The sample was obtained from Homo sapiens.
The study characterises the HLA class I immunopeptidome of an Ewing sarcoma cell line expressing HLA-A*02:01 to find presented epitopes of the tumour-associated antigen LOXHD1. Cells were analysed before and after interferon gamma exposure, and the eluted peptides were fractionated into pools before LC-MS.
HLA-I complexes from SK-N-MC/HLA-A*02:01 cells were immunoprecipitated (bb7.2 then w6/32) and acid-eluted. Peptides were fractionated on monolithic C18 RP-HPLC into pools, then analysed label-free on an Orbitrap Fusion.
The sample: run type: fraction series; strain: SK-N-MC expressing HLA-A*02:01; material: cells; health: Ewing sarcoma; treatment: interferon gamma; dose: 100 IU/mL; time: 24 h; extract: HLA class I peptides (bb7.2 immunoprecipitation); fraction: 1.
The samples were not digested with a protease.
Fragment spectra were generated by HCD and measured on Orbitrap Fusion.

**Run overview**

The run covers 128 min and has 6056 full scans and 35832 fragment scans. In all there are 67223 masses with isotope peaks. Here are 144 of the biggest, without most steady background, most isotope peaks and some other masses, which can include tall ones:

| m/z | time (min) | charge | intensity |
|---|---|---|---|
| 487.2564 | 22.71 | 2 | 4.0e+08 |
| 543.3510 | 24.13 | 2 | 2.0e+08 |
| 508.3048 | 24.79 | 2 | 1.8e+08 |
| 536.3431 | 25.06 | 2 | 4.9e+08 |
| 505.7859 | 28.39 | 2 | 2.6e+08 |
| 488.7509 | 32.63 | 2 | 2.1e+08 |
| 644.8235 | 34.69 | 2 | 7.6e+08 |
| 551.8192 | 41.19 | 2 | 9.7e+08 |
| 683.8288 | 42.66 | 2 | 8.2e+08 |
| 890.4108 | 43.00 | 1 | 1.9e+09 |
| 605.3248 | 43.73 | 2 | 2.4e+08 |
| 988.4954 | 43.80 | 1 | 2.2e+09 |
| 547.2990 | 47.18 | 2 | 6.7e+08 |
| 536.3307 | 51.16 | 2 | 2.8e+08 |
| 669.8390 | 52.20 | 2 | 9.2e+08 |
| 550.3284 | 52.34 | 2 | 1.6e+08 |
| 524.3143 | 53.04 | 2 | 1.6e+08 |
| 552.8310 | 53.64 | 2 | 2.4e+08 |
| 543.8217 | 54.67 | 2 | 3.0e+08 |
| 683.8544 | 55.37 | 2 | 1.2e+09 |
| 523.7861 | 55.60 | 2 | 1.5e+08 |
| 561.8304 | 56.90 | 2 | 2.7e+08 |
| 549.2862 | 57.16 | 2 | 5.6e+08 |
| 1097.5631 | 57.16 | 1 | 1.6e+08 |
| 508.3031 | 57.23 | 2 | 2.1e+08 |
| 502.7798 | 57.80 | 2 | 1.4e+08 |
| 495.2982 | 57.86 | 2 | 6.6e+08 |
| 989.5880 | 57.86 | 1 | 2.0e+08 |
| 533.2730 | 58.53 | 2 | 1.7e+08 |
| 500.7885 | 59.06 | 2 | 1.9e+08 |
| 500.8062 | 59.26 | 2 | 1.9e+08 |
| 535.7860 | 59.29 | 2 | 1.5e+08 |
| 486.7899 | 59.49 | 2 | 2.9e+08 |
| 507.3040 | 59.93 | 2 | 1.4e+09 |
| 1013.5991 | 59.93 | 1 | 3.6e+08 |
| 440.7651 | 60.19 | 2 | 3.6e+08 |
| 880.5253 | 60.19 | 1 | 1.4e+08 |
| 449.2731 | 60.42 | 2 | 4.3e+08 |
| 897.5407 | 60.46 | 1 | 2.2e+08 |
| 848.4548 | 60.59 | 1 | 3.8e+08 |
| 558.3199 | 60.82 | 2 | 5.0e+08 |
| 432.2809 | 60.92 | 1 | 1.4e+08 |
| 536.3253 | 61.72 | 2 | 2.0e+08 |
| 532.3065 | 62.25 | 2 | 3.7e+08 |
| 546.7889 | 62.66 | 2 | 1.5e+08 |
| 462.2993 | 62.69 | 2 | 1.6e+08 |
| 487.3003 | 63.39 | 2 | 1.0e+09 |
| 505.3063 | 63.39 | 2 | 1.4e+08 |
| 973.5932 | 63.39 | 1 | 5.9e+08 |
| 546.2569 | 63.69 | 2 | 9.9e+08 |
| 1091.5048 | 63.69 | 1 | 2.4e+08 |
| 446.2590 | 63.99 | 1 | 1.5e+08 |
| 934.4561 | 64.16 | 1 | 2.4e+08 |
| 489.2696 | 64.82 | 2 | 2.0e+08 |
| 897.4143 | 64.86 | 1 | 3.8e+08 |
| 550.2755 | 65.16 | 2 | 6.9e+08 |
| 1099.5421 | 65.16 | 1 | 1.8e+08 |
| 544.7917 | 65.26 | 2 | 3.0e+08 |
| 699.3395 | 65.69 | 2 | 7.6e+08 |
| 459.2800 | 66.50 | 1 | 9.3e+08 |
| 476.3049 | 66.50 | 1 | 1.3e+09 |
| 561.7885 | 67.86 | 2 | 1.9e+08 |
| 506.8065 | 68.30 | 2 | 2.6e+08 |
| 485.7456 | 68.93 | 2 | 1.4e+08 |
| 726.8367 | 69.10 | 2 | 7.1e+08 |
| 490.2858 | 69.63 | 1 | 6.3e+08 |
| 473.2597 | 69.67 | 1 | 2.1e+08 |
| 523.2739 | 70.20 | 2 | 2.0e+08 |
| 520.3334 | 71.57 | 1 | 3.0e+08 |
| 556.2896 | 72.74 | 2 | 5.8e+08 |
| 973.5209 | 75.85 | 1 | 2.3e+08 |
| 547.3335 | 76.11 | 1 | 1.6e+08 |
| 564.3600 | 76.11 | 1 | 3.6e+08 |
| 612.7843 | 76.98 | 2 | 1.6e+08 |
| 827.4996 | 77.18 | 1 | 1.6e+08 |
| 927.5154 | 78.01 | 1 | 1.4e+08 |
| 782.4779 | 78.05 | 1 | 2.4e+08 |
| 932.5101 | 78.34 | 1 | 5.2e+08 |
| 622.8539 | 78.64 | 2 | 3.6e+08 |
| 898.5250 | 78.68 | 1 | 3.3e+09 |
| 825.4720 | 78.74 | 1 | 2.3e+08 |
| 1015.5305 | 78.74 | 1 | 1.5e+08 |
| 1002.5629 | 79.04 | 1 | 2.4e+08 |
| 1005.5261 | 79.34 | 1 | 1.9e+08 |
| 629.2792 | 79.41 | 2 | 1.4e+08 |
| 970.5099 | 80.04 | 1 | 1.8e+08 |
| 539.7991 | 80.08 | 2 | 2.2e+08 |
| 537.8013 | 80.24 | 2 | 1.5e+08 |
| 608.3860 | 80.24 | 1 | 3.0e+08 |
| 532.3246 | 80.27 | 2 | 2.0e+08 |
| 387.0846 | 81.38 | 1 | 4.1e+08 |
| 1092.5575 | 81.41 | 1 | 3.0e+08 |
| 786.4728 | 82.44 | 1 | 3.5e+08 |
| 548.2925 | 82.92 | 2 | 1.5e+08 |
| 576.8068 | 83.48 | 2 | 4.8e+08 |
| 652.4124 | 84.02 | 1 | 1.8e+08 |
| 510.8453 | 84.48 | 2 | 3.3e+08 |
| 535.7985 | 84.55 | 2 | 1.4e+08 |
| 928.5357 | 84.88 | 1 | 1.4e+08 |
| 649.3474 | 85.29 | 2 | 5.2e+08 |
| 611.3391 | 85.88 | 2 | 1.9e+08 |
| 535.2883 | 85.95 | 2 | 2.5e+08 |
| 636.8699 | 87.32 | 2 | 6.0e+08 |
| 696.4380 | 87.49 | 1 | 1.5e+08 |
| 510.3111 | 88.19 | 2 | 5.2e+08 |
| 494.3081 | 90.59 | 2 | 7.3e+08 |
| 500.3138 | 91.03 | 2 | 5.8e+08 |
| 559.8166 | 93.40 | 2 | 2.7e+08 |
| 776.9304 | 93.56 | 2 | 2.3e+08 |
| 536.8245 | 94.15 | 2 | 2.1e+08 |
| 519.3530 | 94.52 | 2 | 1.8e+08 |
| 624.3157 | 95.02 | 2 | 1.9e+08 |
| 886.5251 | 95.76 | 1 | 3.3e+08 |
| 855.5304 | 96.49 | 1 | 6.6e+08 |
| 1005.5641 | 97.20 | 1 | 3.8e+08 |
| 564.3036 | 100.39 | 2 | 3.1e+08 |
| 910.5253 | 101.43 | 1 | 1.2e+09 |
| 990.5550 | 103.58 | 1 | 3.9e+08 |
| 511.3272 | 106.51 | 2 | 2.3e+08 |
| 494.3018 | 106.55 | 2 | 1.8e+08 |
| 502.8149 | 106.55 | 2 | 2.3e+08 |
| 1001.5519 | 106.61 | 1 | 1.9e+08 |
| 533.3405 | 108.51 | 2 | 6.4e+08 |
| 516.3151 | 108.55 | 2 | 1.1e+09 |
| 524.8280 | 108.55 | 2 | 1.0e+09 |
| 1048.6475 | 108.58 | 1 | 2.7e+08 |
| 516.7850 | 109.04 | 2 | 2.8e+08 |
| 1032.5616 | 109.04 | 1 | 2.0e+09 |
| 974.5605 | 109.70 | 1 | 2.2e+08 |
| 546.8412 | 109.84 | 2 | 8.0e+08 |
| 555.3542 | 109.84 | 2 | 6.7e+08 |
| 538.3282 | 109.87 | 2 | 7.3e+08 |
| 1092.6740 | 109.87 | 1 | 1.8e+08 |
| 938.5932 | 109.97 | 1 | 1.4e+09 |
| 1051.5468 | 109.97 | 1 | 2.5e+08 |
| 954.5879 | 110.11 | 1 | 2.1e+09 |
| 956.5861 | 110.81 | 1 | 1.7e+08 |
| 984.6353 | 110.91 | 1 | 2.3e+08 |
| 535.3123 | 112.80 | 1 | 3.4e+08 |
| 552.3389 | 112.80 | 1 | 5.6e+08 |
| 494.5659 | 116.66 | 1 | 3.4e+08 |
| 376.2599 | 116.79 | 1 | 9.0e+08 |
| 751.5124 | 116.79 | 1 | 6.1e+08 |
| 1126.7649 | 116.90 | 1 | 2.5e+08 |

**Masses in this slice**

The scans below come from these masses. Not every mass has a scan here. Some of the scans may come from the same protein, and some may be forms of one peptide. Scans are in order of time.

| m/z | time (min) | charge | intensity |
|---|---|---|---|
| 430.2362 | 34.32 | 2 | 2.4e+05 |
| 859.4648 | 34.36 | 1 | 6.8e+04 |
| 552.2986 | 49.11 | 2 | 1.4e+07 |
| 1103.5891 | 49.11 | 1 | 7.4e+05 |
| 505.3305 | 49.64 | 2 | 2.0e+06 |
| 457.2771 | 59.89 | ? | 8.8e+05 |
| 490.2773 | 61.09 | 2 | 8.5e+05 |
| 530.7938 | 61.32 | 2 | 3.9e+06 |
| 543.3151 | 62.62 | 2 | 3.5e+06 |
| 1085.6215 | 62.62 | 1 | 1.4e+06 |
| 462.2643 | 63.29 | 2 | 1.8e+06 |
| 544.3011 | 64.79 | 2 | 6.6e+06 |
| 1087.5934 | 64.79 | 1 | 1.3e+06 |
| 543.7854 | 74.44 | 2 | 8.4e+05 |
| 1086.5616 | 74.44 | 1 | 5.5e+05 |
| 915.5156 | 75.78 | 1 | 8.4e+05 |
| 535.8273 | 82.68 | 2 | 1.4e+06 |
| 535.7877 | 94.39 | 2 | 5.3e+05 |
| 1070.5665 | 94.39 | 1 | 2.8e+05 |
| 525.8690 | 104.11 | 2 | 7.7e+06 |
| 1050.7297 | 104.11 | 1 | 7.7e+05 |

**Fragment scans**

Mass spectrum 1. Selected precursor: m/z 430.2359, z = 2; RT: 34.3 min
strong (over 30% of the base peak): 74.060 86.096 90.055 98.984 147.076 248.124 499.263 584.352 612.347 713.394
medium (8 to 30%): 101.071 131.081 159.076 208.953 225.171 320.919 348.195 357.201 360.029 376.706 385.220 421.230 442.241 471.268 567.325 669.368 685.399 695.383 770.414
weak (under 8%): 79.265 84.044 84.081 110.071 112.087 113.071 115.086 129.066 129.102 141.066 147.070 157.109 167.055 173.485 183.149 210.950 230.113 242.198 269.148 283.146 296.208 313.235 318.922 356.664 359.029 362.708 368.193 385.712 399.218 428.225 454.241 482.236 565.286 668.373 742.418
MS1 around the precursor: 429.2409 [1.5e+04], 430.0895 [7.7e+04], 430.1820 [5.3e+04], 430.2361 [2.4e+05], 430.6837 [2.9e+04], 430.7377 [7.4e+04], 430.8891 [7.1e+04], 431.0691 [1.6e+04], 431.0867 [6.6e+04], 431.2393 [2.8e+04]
Assigned peaks: {"90.055": "y(1)", "147.076": "y(2)", "248.124": "y(3)", "385.220": "b(3)", "442.241": "b(4)", "499.263": "b(5)", "612.347": "b(6)", "713.394": "b(7)", "357.201": "b(7)++", "770.414": "b(8)", "385.712": "b(8)++", "129.066": "y(2)-H2O", "230.113": "y(3)-H2O", "368.193": "b(3)-NH3", "482.236": "b(5)-NH3", "695.383": "b(7)-H2O", "348.195": "b(7)-H2O++", "376.706": "b(8)-H2O++", "242.198": "a(2)", "471.268": "a(5)", "584.352": "a(6)", "685.399": "a(7)", "742.418": "a(8)", "421.230": "parent-H2O++", "131.081": "internal TG-CO", "141.066": "internal TG-H2O", "159.076": "internal TG", "74.060": "imm(T)", "86.096": "imm(L/I)", "112.087": "imm(R-NH3)"}
Candidate: RIDGGITGA (0.99)

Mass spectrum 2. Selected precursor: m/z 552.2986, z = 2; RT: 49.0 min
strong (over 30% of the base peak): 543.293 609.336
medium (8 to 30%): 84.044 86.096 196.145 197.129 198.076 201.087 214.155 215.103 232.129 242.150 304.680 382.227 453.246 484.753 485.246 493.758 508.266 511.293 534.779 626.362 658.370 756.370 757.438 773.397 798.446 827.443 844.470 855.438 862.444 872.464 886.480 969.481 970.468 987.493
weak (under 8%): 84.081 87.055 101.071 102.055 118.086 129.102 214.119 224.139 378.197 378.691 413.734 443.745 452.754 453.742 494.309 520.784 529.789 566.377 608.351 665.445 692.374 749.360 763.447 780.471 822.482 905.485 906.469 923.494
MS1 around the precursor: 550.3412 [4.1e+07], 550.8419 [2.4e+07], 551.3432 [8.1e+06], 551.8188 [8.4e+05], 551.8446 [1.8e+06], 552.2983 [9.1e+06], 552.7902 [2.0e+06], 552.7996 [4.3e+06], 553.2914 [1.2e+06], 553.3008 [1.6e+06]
Assigned peaks: {"118.086": "y(1)", "232.129": "y(2)", "749.360": "y(6)", "862.444": "y(7)", "242.150": "b(2)", "626.362": "b(5)", "773.397": "b(6)", "872.464": "b(7)", "493.758": "b(8)++", "214.119": "y(2)-H2O", "215.103": "y(2)-NH3", "798.446": "y(7)-CH4SO", "224.139": "b(2)-H2O", "494.309": "b(4)-NH3", "608.351": "b(5)-H2O", "609.336": "b(5)-NH3", "304.680": "b(5)-H2O++", "756.370": "b(6)-NH3", "378.197": "b(6)-H2O++", "378.691": "b(6)-NH3++", "855.438": "b(7)-NH3", "969.481": "b(8)-NH3", "484.753": "b(8)-H2O++", "485.246": "b(8)-NH3++", "101.071": "a(1)", "214.155": "a(2)", "844.470": "a(7)", "543.293": "parent-H2O++", "84.044": "imm(Q-NH3)", "86.096": "imm(L/I)", "87.055": "imm(N)"}
Candidate: QLIRDM(+15.99)VNV (0.99)

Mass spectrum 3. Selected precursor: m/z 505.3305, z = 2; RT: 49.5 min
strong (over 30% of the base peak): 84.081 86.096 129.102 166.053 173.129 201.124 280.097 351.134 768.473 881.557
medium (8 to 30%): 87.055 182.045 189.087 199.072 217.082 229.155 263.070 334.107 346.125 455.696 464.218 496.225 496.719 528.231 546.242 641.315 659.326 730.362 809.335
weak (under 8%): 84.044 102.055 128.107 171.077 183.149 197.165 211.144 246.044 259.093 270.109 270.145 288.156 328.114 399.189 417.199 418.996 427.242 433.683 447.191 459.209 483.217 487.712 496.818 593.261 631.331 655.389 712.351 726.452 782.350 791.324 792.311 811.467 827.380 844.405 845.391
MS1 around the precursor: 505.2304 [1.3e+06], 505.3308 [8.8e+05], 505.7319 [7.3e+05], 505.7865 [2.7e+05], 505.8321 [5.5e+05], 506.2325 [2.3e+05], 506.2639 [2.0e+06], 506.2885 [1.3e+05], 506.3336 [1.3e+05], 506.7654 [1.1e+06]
Assigned peaks: {"768.473": "y(7)", "881.557": "y(8)", "496.818": "parent-NH3++", "84.081": "imm(K-NH3)", "86.096": "imm(L/I)", "87.055": "imm(N)"}
Candidate: KLGNVRPLL (0.90)
Probable co-eluting peptide: SLSEEIANM(+15.99)/2 at m/z 505.23, with y(1) 166.053, b(2) 201.124, y(2) 280.097, b(3) 288.156, y(3) 351.134, b(4) 417.199, y(4) 464.218, b(5) 546.242, y(5) 593.261, b(6) 659.326, b(7) 730.362, y(7) 809.335, b(8) 844.405

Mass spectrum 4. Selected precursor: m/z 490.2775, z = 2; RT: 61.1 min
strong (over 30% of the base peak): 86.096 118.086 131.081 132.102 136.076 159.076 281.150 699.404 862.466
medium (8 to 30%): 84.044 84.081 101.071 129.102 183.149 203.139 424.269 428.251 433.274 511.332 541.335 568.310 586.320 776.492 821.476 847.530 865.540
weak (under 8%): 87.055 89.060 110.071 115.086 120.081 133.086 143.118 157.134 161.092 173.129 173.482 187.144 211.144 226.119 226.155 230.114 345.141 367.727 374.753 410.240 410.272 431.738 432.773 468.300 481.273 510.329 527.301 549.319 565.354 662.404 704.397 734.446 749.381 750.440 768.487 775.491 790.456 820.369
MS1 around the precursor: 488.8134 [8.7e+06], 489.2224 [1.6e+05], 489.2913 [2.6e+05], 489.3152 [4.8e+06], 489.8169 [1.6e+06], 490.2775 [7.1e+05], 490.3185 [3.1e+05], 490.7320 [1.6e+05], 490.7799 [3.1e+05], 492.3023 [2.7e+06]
Assigned peaks: {"118.086": "y(1)", "281.150": "y(2)", "750.440": "y(6)", "821.476": "y(7)", "159.076": "b(2)", "230.114": "b(3)", "345.141": "b(4)", "586.320": "b(6)", "699.404": "b(7)", "862.466": "b(8)", "431.738": "b(8)++", "568.310": "b(6)-H2O", "131.081": "a(2)", "481.273": "parent-H2O++", "428.251": "internal ADKL", "84.081": "imm(K-NH3)", "86.096": "imm(L/I)", "136.076": "imm(Y)"}
Candidate: SAADKLIYV (0.99)

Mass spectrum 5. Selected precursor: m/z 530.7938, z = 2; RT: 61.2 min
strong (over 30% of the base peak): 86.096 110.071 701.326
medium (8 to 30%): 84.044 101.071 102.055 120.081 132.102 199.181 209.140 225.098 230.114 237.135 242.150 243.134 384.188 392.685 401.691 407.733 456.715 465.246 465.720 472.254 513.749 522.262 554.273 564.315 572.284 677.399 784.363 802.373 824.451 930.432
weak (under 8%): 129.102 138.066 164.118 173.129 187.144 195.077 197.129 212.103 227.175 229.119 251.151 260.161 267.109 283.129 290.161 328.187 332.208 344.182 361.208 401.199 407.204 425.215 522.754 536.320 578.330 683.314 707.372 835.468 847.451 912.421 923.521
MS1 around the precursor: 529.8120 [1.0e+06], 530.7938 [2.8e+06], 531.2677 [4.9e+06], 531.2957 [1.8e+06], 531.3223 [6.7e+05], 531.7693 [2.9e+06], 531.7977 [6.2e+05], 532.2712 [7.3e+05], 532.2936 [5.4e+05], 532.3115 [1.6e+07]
Assigned peaks: {"384.188": "y(3)", "824.451": "y(7)", "923.521": "y(8)", "237.135": "b(2)", "465.246": "b(4)", "564.315": "b(5)", "677.399": "b(6)", "407.733": "b(7)++", "472.254": "b(8)++", "229.119": "y(2)-H2O", "578.330": "y(5)-H2O", "332.208": "b(3)-H2O", "209.140": "a(2)", "536.320": "a(5)", "251.151": "internal IH", "267.109": "internal HE", "328.187": "internal VLD", "84.044": "imm(E-H2O)", "86.096": "imm(L/I)", "102.055": "imm(E)", "110.071": "imm(H)"}
Candidate: HVLDVIHEV (0.99)
Probable co-eluting peptide: HSLSFETQL/2 at m/z 531.27, with y(1) 132.102, b(2) 225.098, y(2) 260.161, y(3) 361.208, b(4) 425.215, b(5) 572.284, b(6) 701.326, b(7) 802.373, b(8) 930.432

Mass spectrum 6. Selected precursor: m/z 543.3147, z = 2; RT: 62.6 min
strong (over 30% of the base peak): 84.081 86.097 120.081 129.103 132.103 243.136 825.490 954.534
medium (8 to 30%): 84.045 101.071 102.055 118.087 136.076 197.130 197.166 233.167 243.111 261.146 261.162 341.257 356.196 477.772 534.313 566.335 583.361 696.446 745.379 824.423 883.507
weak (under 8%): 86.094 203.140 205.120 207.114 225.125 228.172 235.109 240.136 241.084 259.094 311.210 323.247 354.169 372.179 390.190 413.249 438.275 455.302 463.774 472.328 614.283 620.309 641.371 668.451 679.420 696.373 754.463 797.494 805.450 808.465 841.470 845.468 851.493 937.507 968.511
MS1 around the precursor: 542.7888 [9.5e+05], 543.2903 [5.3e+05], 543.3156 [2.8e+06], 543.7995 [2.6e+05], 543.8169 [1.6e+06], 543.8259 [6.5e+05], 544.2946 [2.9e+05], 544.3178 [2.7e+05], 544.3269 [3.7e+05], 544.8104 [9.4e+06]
Assigned peaks: {"132.103": "y(1)", "261.146": "y(2)", "390.190": "y(3)", "745.379": "y(6)", "228.172": "b(2)", "341.257": "b(3)", "455.302": "b(4)", "583.361": "b(5)", "696.446": "b(6)", "825.490": "b(7)", "413.249": "b(7)++", "954.534": "b(8)", "477.772": "b(8)++", "243.136": "y(2)-H2O", "372.179": "y(3)-H2O", "323.247": "b(3)-H2O", "438.275": "b(4)-NH3", "566.335": "b(5)-NH3", "679.420": "b(6)-NH3", "808.465": "b(7)-NH3", "937.507": "b(8)-NH3", "668.451": "a(6)", "797.494": "a(7)", "534.313": "parent-H2O++", "241.084": "internal EE-H2O", "243.111": "internal NQ", "259.094": "internal EE", "356.196": "internal LNQ", "84.045": "imm(E-H2O)", "84.081": "imm(K-NH3)", "86.097": "imm(L/I)", "101.071": "imm(Q)", "102.055": "imm(E)"}
Candidate: KVLNQLEEL (0.99)

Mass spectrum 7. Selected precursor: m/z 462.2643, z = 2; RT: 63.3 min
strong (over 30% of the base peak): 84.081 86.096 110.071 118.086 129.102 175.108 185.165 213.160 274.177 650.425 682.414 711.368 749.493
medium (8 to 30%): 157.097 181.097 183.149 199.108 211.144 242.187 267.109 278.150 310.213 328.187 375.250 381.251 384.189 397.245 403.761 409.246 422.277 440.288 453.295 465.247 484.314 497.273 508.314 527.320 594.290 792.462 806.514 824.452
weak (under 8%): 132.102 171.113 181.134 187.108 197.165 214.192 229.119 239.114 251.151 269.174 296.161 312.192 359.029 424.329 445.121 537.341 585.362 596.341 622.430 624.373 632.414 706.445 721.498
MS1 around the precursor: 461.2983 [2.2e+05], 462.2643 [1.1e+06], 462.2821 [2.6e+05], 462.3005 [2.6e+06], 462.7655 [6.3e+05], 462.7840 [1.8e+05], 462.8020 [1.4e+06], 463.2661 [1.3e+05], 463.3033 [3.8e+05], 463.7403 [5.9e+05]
Compared with scan 5, this peptide measures about 137.06 Da lighter. Shared peaks include scan 5's y(3) and y(7). Shifted by that mass: scan 5's b(4) to 328.187 (b(3) here).
Assigned peaks: {"118.086": "y(1)", "384.189": "y(3)", "497.273": "y(4)", "596.341": "y(5)", "711.368": "y(6)", "824.452": "y(7)", "213.160": "b(2)", "328.187": "b(3)", "229.119": "y(2)-H2O", "409.246": "b(4)-H2O", "185.165": "a(2)", "465.247": "internal DVIH", "86.096": "imm(L/I)", "110.071": "imm(H)"}
Candidate: VLDVIHEV (0.80); alternatively VIDVIHEV (0.15)
Probable co-eluting peptide: KIPTPIVGV/2 at m/z 462.30, with y(2) 175.108, b(2) 242.187, y(3) 274.177, b(4) 440.288, y(5) 484.314, b(5) 537.341, y(6) 585.362, b(6) 650.425, y(7) 682.414, b(7) 749.493, b(8) 806.514

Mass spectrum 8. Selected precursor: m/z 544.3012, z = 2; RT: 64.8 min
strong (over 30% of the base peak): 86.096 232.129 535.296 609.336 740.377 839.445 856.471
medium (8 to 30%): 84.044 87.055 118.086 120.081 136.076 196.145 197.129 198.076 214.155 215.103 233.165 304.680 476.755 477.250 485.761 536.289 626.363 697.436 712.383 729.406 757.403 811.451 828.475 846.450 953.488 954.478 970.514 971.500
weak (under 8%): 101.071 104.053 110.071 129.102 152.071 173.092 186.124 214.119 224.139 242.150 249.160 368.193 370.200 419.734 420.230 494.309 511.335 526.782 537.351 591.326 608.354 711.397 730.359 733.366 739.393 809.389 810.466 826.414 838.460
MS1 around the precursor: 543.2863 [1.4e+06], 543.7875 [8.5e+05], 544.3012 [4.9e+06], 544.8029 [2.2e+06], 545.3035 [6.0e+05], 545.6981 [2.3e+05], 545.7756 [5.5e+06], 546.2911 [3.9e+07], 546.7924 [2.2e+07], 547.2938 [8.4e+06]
Relative to scan 2, the neutral mass is about 15.99 Da lighter. The peaks in common include that scan's b(2), b(5), y(1) and y(2). Shifted by that mass, divided by the ion's charge: that scan's b(6) to 757.403, b(7) to 856.471, b(8)++ to 485.761, y(6) to 733.366, y(7) to 846.450.
Assigned peaks: {"118.086": "y(1)", "232.129": "y(2)", "733.366": "y(6)", "846.450": "y(7)", "242.150": "b(2)", "511.335": "b(4)", "626.363": "b(5)", "757.403": "b(6)", "856.471": "b(7)", "970.514": "b(8)", "485.761": "b(8)++", "214.119": "y(2)-H2O", "215.103": "y(2)-NH3", "224.139": "b(2)-H2O", "494.309": "b(4)-NH3", "608.354": "b(5)-H2O", "609.336": "b(5)-NH3", "304.680": "b(5)-H2O++", "739.393": "b(6)-H2O", "740.377": "b(6)-NH3", "370.200": "b(6)-H2O++", "838.460": "b(7)-H2O", "839.445": "b(7)-NH3", "419.734": "b(7)-H2O++", "420.230": "b(7)-NH3++", "953.488": "b(8)-NH3", "476.755": "b(8)-H2O++", "477.250": "b(8)-NH3++", "101.071": "a(1)", "214.155": "a(2)", "729.406": "a(6)", "828.475": "a(7)", "535.296": "parent-H2O++", "84.044": "imm(Q-NH3)", "86.096": "imm(L/I)", "87.055": "imm(N)", "104.053": "imm(M)"}
Candidate: QLIRDMVNV (0.99)

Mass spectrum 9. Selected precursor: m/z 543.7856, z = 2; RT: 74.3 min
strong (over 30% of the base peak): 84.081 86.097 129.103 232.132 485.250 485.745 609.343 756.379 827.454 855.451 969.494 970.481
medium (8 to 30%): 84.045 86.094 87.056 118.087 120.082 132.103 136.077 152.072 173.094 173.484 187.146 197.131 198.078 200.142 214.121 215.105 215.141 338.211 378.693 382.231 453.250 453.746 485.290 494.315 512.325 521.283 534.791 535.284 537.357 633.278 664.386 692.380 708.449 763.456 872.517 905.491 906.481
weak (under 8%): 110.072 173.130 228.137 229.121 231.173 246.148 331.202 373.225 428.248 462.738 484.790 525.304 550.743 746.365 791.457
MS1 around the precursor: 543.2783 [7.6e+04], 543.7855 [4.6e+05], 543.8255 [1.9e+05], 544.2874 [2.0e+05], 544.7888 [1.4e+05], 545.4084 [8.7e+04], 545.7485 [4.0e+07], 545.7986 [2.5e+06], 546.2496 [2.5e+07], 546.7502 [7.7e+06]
Compared with scan 2, the neutral mass is about 17.03 Da lighter. The peaks in common include that scan's y(1) and y(2). Shifted by that mass, divided by the ion's charge: scan 2's b(5) to 609.343, b(6) to 756.379, b(7) to 855.451, b(8)++ to 485.250.
Assigned peaks: {"118.087": "y(1)", "232.132": "y(2)", "331.202": "y(3)", "338.211": "b(3)", "494.315": "b(4)", "609.343": "b(5)", "756.379": "b(6)", "378.693": "b(6)++", "855.451": "b(7)", "969.494": "b(8)", "485.250": "b(8)++", "214.121": "y(2)-H2O", "215.105": "y(2)-NH3", "692.380": "b(6)-CH4SO", "905.491": "b(8)-CH4SO", "84.045": "a(1)", "197.131": "a(2)", "827.454": "a(7)", "86.097": "imm(L/I)", "87.056": "imm(N)"}
Candidate: (-17.03)-QLIRDM(+15.99)VNV (0.99)

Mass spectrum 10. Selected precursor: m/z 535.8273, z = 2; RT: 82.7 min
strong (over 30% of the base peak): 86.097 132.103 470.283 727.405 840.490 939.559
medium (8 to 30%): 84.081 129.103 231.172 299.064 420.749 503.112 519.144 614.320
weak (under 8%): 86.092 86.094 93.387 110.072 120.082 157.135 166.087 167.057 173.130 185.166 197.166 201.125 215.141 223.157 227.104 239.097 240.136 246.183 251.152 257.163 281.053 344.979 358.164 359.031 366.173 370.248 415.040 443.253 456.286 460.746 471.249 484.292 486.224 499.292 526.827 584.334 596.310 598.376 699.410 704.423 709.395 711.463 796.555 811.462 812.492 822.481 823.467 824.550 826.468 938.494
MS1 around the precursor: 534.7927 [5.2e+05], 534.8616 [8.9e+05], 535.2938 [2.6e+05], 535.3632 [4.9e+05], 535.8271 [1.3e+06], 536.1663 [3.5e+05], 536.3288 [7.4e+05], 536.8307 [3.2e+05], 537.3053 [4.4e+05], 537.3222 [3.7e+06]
Assigned peaks: {"132.103": "y(1)", "231.172": "y(2)", "257.163": "b(2)", "370.248": "b(3)", "499.292": "b(4)", "614.320": "b(5)", "727.405": "b(6)", "840.490": "b(7)", "420.749": "b(7)++", "939.559": "b(8)", "470.283": "b(8)++", "240.136": "b(2)-NH3", "596.310": "b(5)-H2O", "709.395": "b(6)-H2O", "822.481": "b(7)-H2O", "823.467": "b(7)-NH3", "699.410": "a(6)", "812.492": "a(7)", "526.827": "parent-H2O++", "358.164": "internal LED", "471.249": "internal LEDI", "486.224": "internal QLED", "84.081": "imm(K-NH3)", "86.097": "imm(L/I)"}
Candidate: KQLEDILVL (0.99)

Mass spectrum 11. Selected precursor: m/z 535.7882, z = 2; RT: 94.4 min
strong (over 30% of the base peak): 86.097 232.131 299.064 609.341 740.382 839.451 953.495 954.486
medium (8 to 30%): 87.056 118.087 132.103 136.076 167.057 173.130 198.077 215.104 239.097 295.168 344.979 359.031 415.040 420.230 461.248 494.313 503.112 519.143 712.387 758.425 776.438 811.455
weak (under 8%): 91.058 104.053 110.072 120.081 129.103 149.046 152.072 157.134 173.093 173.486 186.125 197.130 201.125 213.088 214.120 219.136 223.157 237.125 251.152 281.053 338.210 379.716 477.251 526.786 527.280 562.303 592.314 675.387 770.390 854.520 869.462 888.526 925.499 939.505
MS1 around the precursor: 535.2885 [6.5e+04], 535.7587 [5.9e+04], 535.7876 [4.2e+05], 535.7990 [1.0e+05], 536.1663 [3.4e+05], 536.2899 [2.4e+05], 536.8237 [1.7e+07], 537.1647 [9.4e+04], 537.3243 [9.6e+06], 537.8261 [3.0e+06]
Relative to scan 9, this peptide measures about 15.99 Da lighter. The peaks in common include scan 9's b(3), b(4), b(5), y(1) and y(2). Shifted by that mass, divided by the ion's charge: that scan's b(6) to 740.382, b(7) to 839.451, b(8) to 953.495, b(8)++ to 477.251.
Assigned peaks: {"118.087": "y(1)", "232.131": "y(2)", "338.210": "b(3)", "494.313": "b(4)", "609.341": "b(5)", "740.382": "b(6)", "839.451": "b(7)", "420.230": "b(7)++", "953.495": "b(8)", "477.251": "b(8)++", "214.120": "y(2)-H2O", "215.104": "y(2)-NH3", "592.314": "b(5)-NH3", "197.130": "a(2)", "712.387": "a(6)", "811.455": "a(7)", "925.499": "a(8)", "526.786": "parent-H2O++", "527.280": "parent-NH3++", "86.097": "imm(L/I)", "87.056": "imm(N)", "104.053": "imm(M)"}
Candidate: (-17.03)-QLIRDMVNV (0.99)

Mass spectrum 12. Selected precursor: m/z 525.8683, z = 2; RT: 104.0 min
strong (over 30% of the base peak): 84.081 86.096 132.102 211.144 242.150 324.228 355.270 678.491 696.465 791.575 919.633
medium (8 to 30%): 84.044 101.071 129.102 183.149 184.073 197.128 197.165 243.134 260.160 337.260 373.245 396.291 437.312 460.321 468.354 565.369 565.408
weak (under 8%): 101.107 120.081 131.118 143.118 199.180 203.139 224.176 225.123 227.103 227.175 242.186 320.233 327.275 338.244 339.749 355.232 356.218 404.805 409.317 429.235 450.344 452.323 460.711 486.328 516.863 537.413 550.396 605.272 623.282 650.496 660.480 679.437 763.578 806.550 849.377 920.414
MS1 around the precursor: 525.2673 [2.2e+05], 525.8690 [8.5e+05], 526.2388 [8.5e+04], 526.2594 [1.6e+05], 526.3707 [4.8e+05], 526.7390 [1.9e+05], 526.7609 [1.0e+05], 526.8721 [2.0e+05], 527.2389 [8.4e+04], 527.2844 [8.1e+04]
Assigned peaks: {"132.102": "y(1)", "260.160": "y(2)", "373.245": "y(3)", "486.328": "y(4)", "696.465": "y(6)", "242.186": "b(2)", "355.270": "b(3)", "452.323": "b(4)", "565.408": "b(5)", "678.491": "b(6)", "339.749": "b(6)++", "791.575": "b(7)", "396.291": "b(7)++", "919.633": "b(8)", "460.321": "b(8)++", "242.150": "y(2)-H2O", "243.134": "y(2)-NH3", "355.232": "y(3)-H2O", "356.218": "y(3)-NH3", "679.437": "y(6)-NH3", "224.176": "b(2)-H2O", "337.260": "b(3)-H2O", "338.244": "b(3)-NH3", "660.480": "b(6)-H2O", "101.107": "a(1)", "327.275": "a(3)", "537.413": "a(5)", "650.496": "a(6)", "763.578": "a(7)", "516.863": "parent-H2O++", "183.149": "internal IP-CO", "199.180": "internal LI-CO", "211.144": "internal IP", "227.175": "internal LI", "324.228": "internal LIP", "437.312": "internal LIPL", "565.369": "internal PLLLQ", "84.044": "imm(Q-NH3)", "84.081": "imm(K-NH3)", "86.096": "imm(L/I)", "101.071": "imm(Q)"}
Candidate: KLIPLLLQL (0.99)

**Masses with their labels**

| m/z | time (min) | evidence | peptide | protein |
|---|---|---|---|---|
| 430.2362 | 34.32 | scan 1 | RIDGGITGA | CHD3 |
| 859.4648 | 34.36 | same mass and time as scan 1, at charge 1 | RIDGGITGA | CHD3 |
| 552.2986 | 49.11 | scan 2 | QLIRDM(+15.99)VNV | PARP4 |
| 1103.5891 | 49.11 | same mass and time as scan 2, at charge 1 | QLIRDM(+15.99)VNV | PARP4 |
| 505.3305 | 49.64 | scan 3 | KLGNVRPLL | PARP4 |
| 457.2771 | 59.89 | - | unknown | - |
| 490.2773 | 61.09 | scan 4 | SAADKLIYV | PARP9 |
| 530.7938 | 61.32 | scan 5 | HVLDVIHEV | TRIO |
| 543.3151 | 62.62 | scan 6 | KVLNQLEEL | CHD3 (or a close relative) |
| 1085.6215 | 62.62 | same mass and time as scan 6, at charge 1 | KVLNQLEEL | CHD3 (or a close relative) |
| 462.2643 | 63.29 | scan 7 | VLDVIHEV (I or L uncertain) | TRIO (or a close relative) |
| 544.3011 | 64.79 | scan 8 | QLIRDMVNV | PARP4 |
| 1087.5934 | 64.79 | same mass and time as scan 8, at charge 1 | QLIRDMVNV | PARP4 |
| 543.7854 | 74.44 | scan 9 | (-17.03)-QLIRDM(+15.99)VNV | PARP4 |
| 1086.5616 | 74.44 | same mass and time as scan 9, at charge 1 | (-17.03)-QLIRDM(+15.99)VNV | PARP4 |
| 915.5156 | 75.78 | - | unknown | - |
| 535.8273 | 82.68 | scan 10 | KQLEDILVL | MACF1 |
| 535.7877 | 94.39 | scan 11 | (-17.03)-QLIRDMVNV | PARP4 |
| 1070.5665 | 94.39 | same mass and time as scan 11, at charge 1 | (-17.03)-QLIRDMVNV | PARP4 |
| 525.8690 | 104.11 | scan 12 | KLIPLLLQL | NOMO1 (or a close relative) |
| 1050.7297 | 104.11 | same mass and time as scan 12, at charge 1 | KLIPLLLQL | NOMO1 (or a close relative) |

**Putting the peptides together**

- Scans 1 and 6: 2 peptides of Chromodomain-helicase-DNA-binding protein 3 (CHD3, Q12873). These scans cover residues 1105-1113 and 1863-1871 of its 2000 residues. 1 of the peptides could also come from a close relative.
- Scans 2, 3, 8, 9 and 11: 2 peptides of Protein mono-ADP-ribosyltransferase PARP4 (PARP4, Q9UKK3). These scans cover residues 351-359 and 429-437 of its 1724 residues.
- Scans 5 and 7: 2 peptides of Triple functional domain protein (TRIO, O75962). These scans cover residues 536-544 of its 3097 residues. 1 of the peptides could also come from a close relative.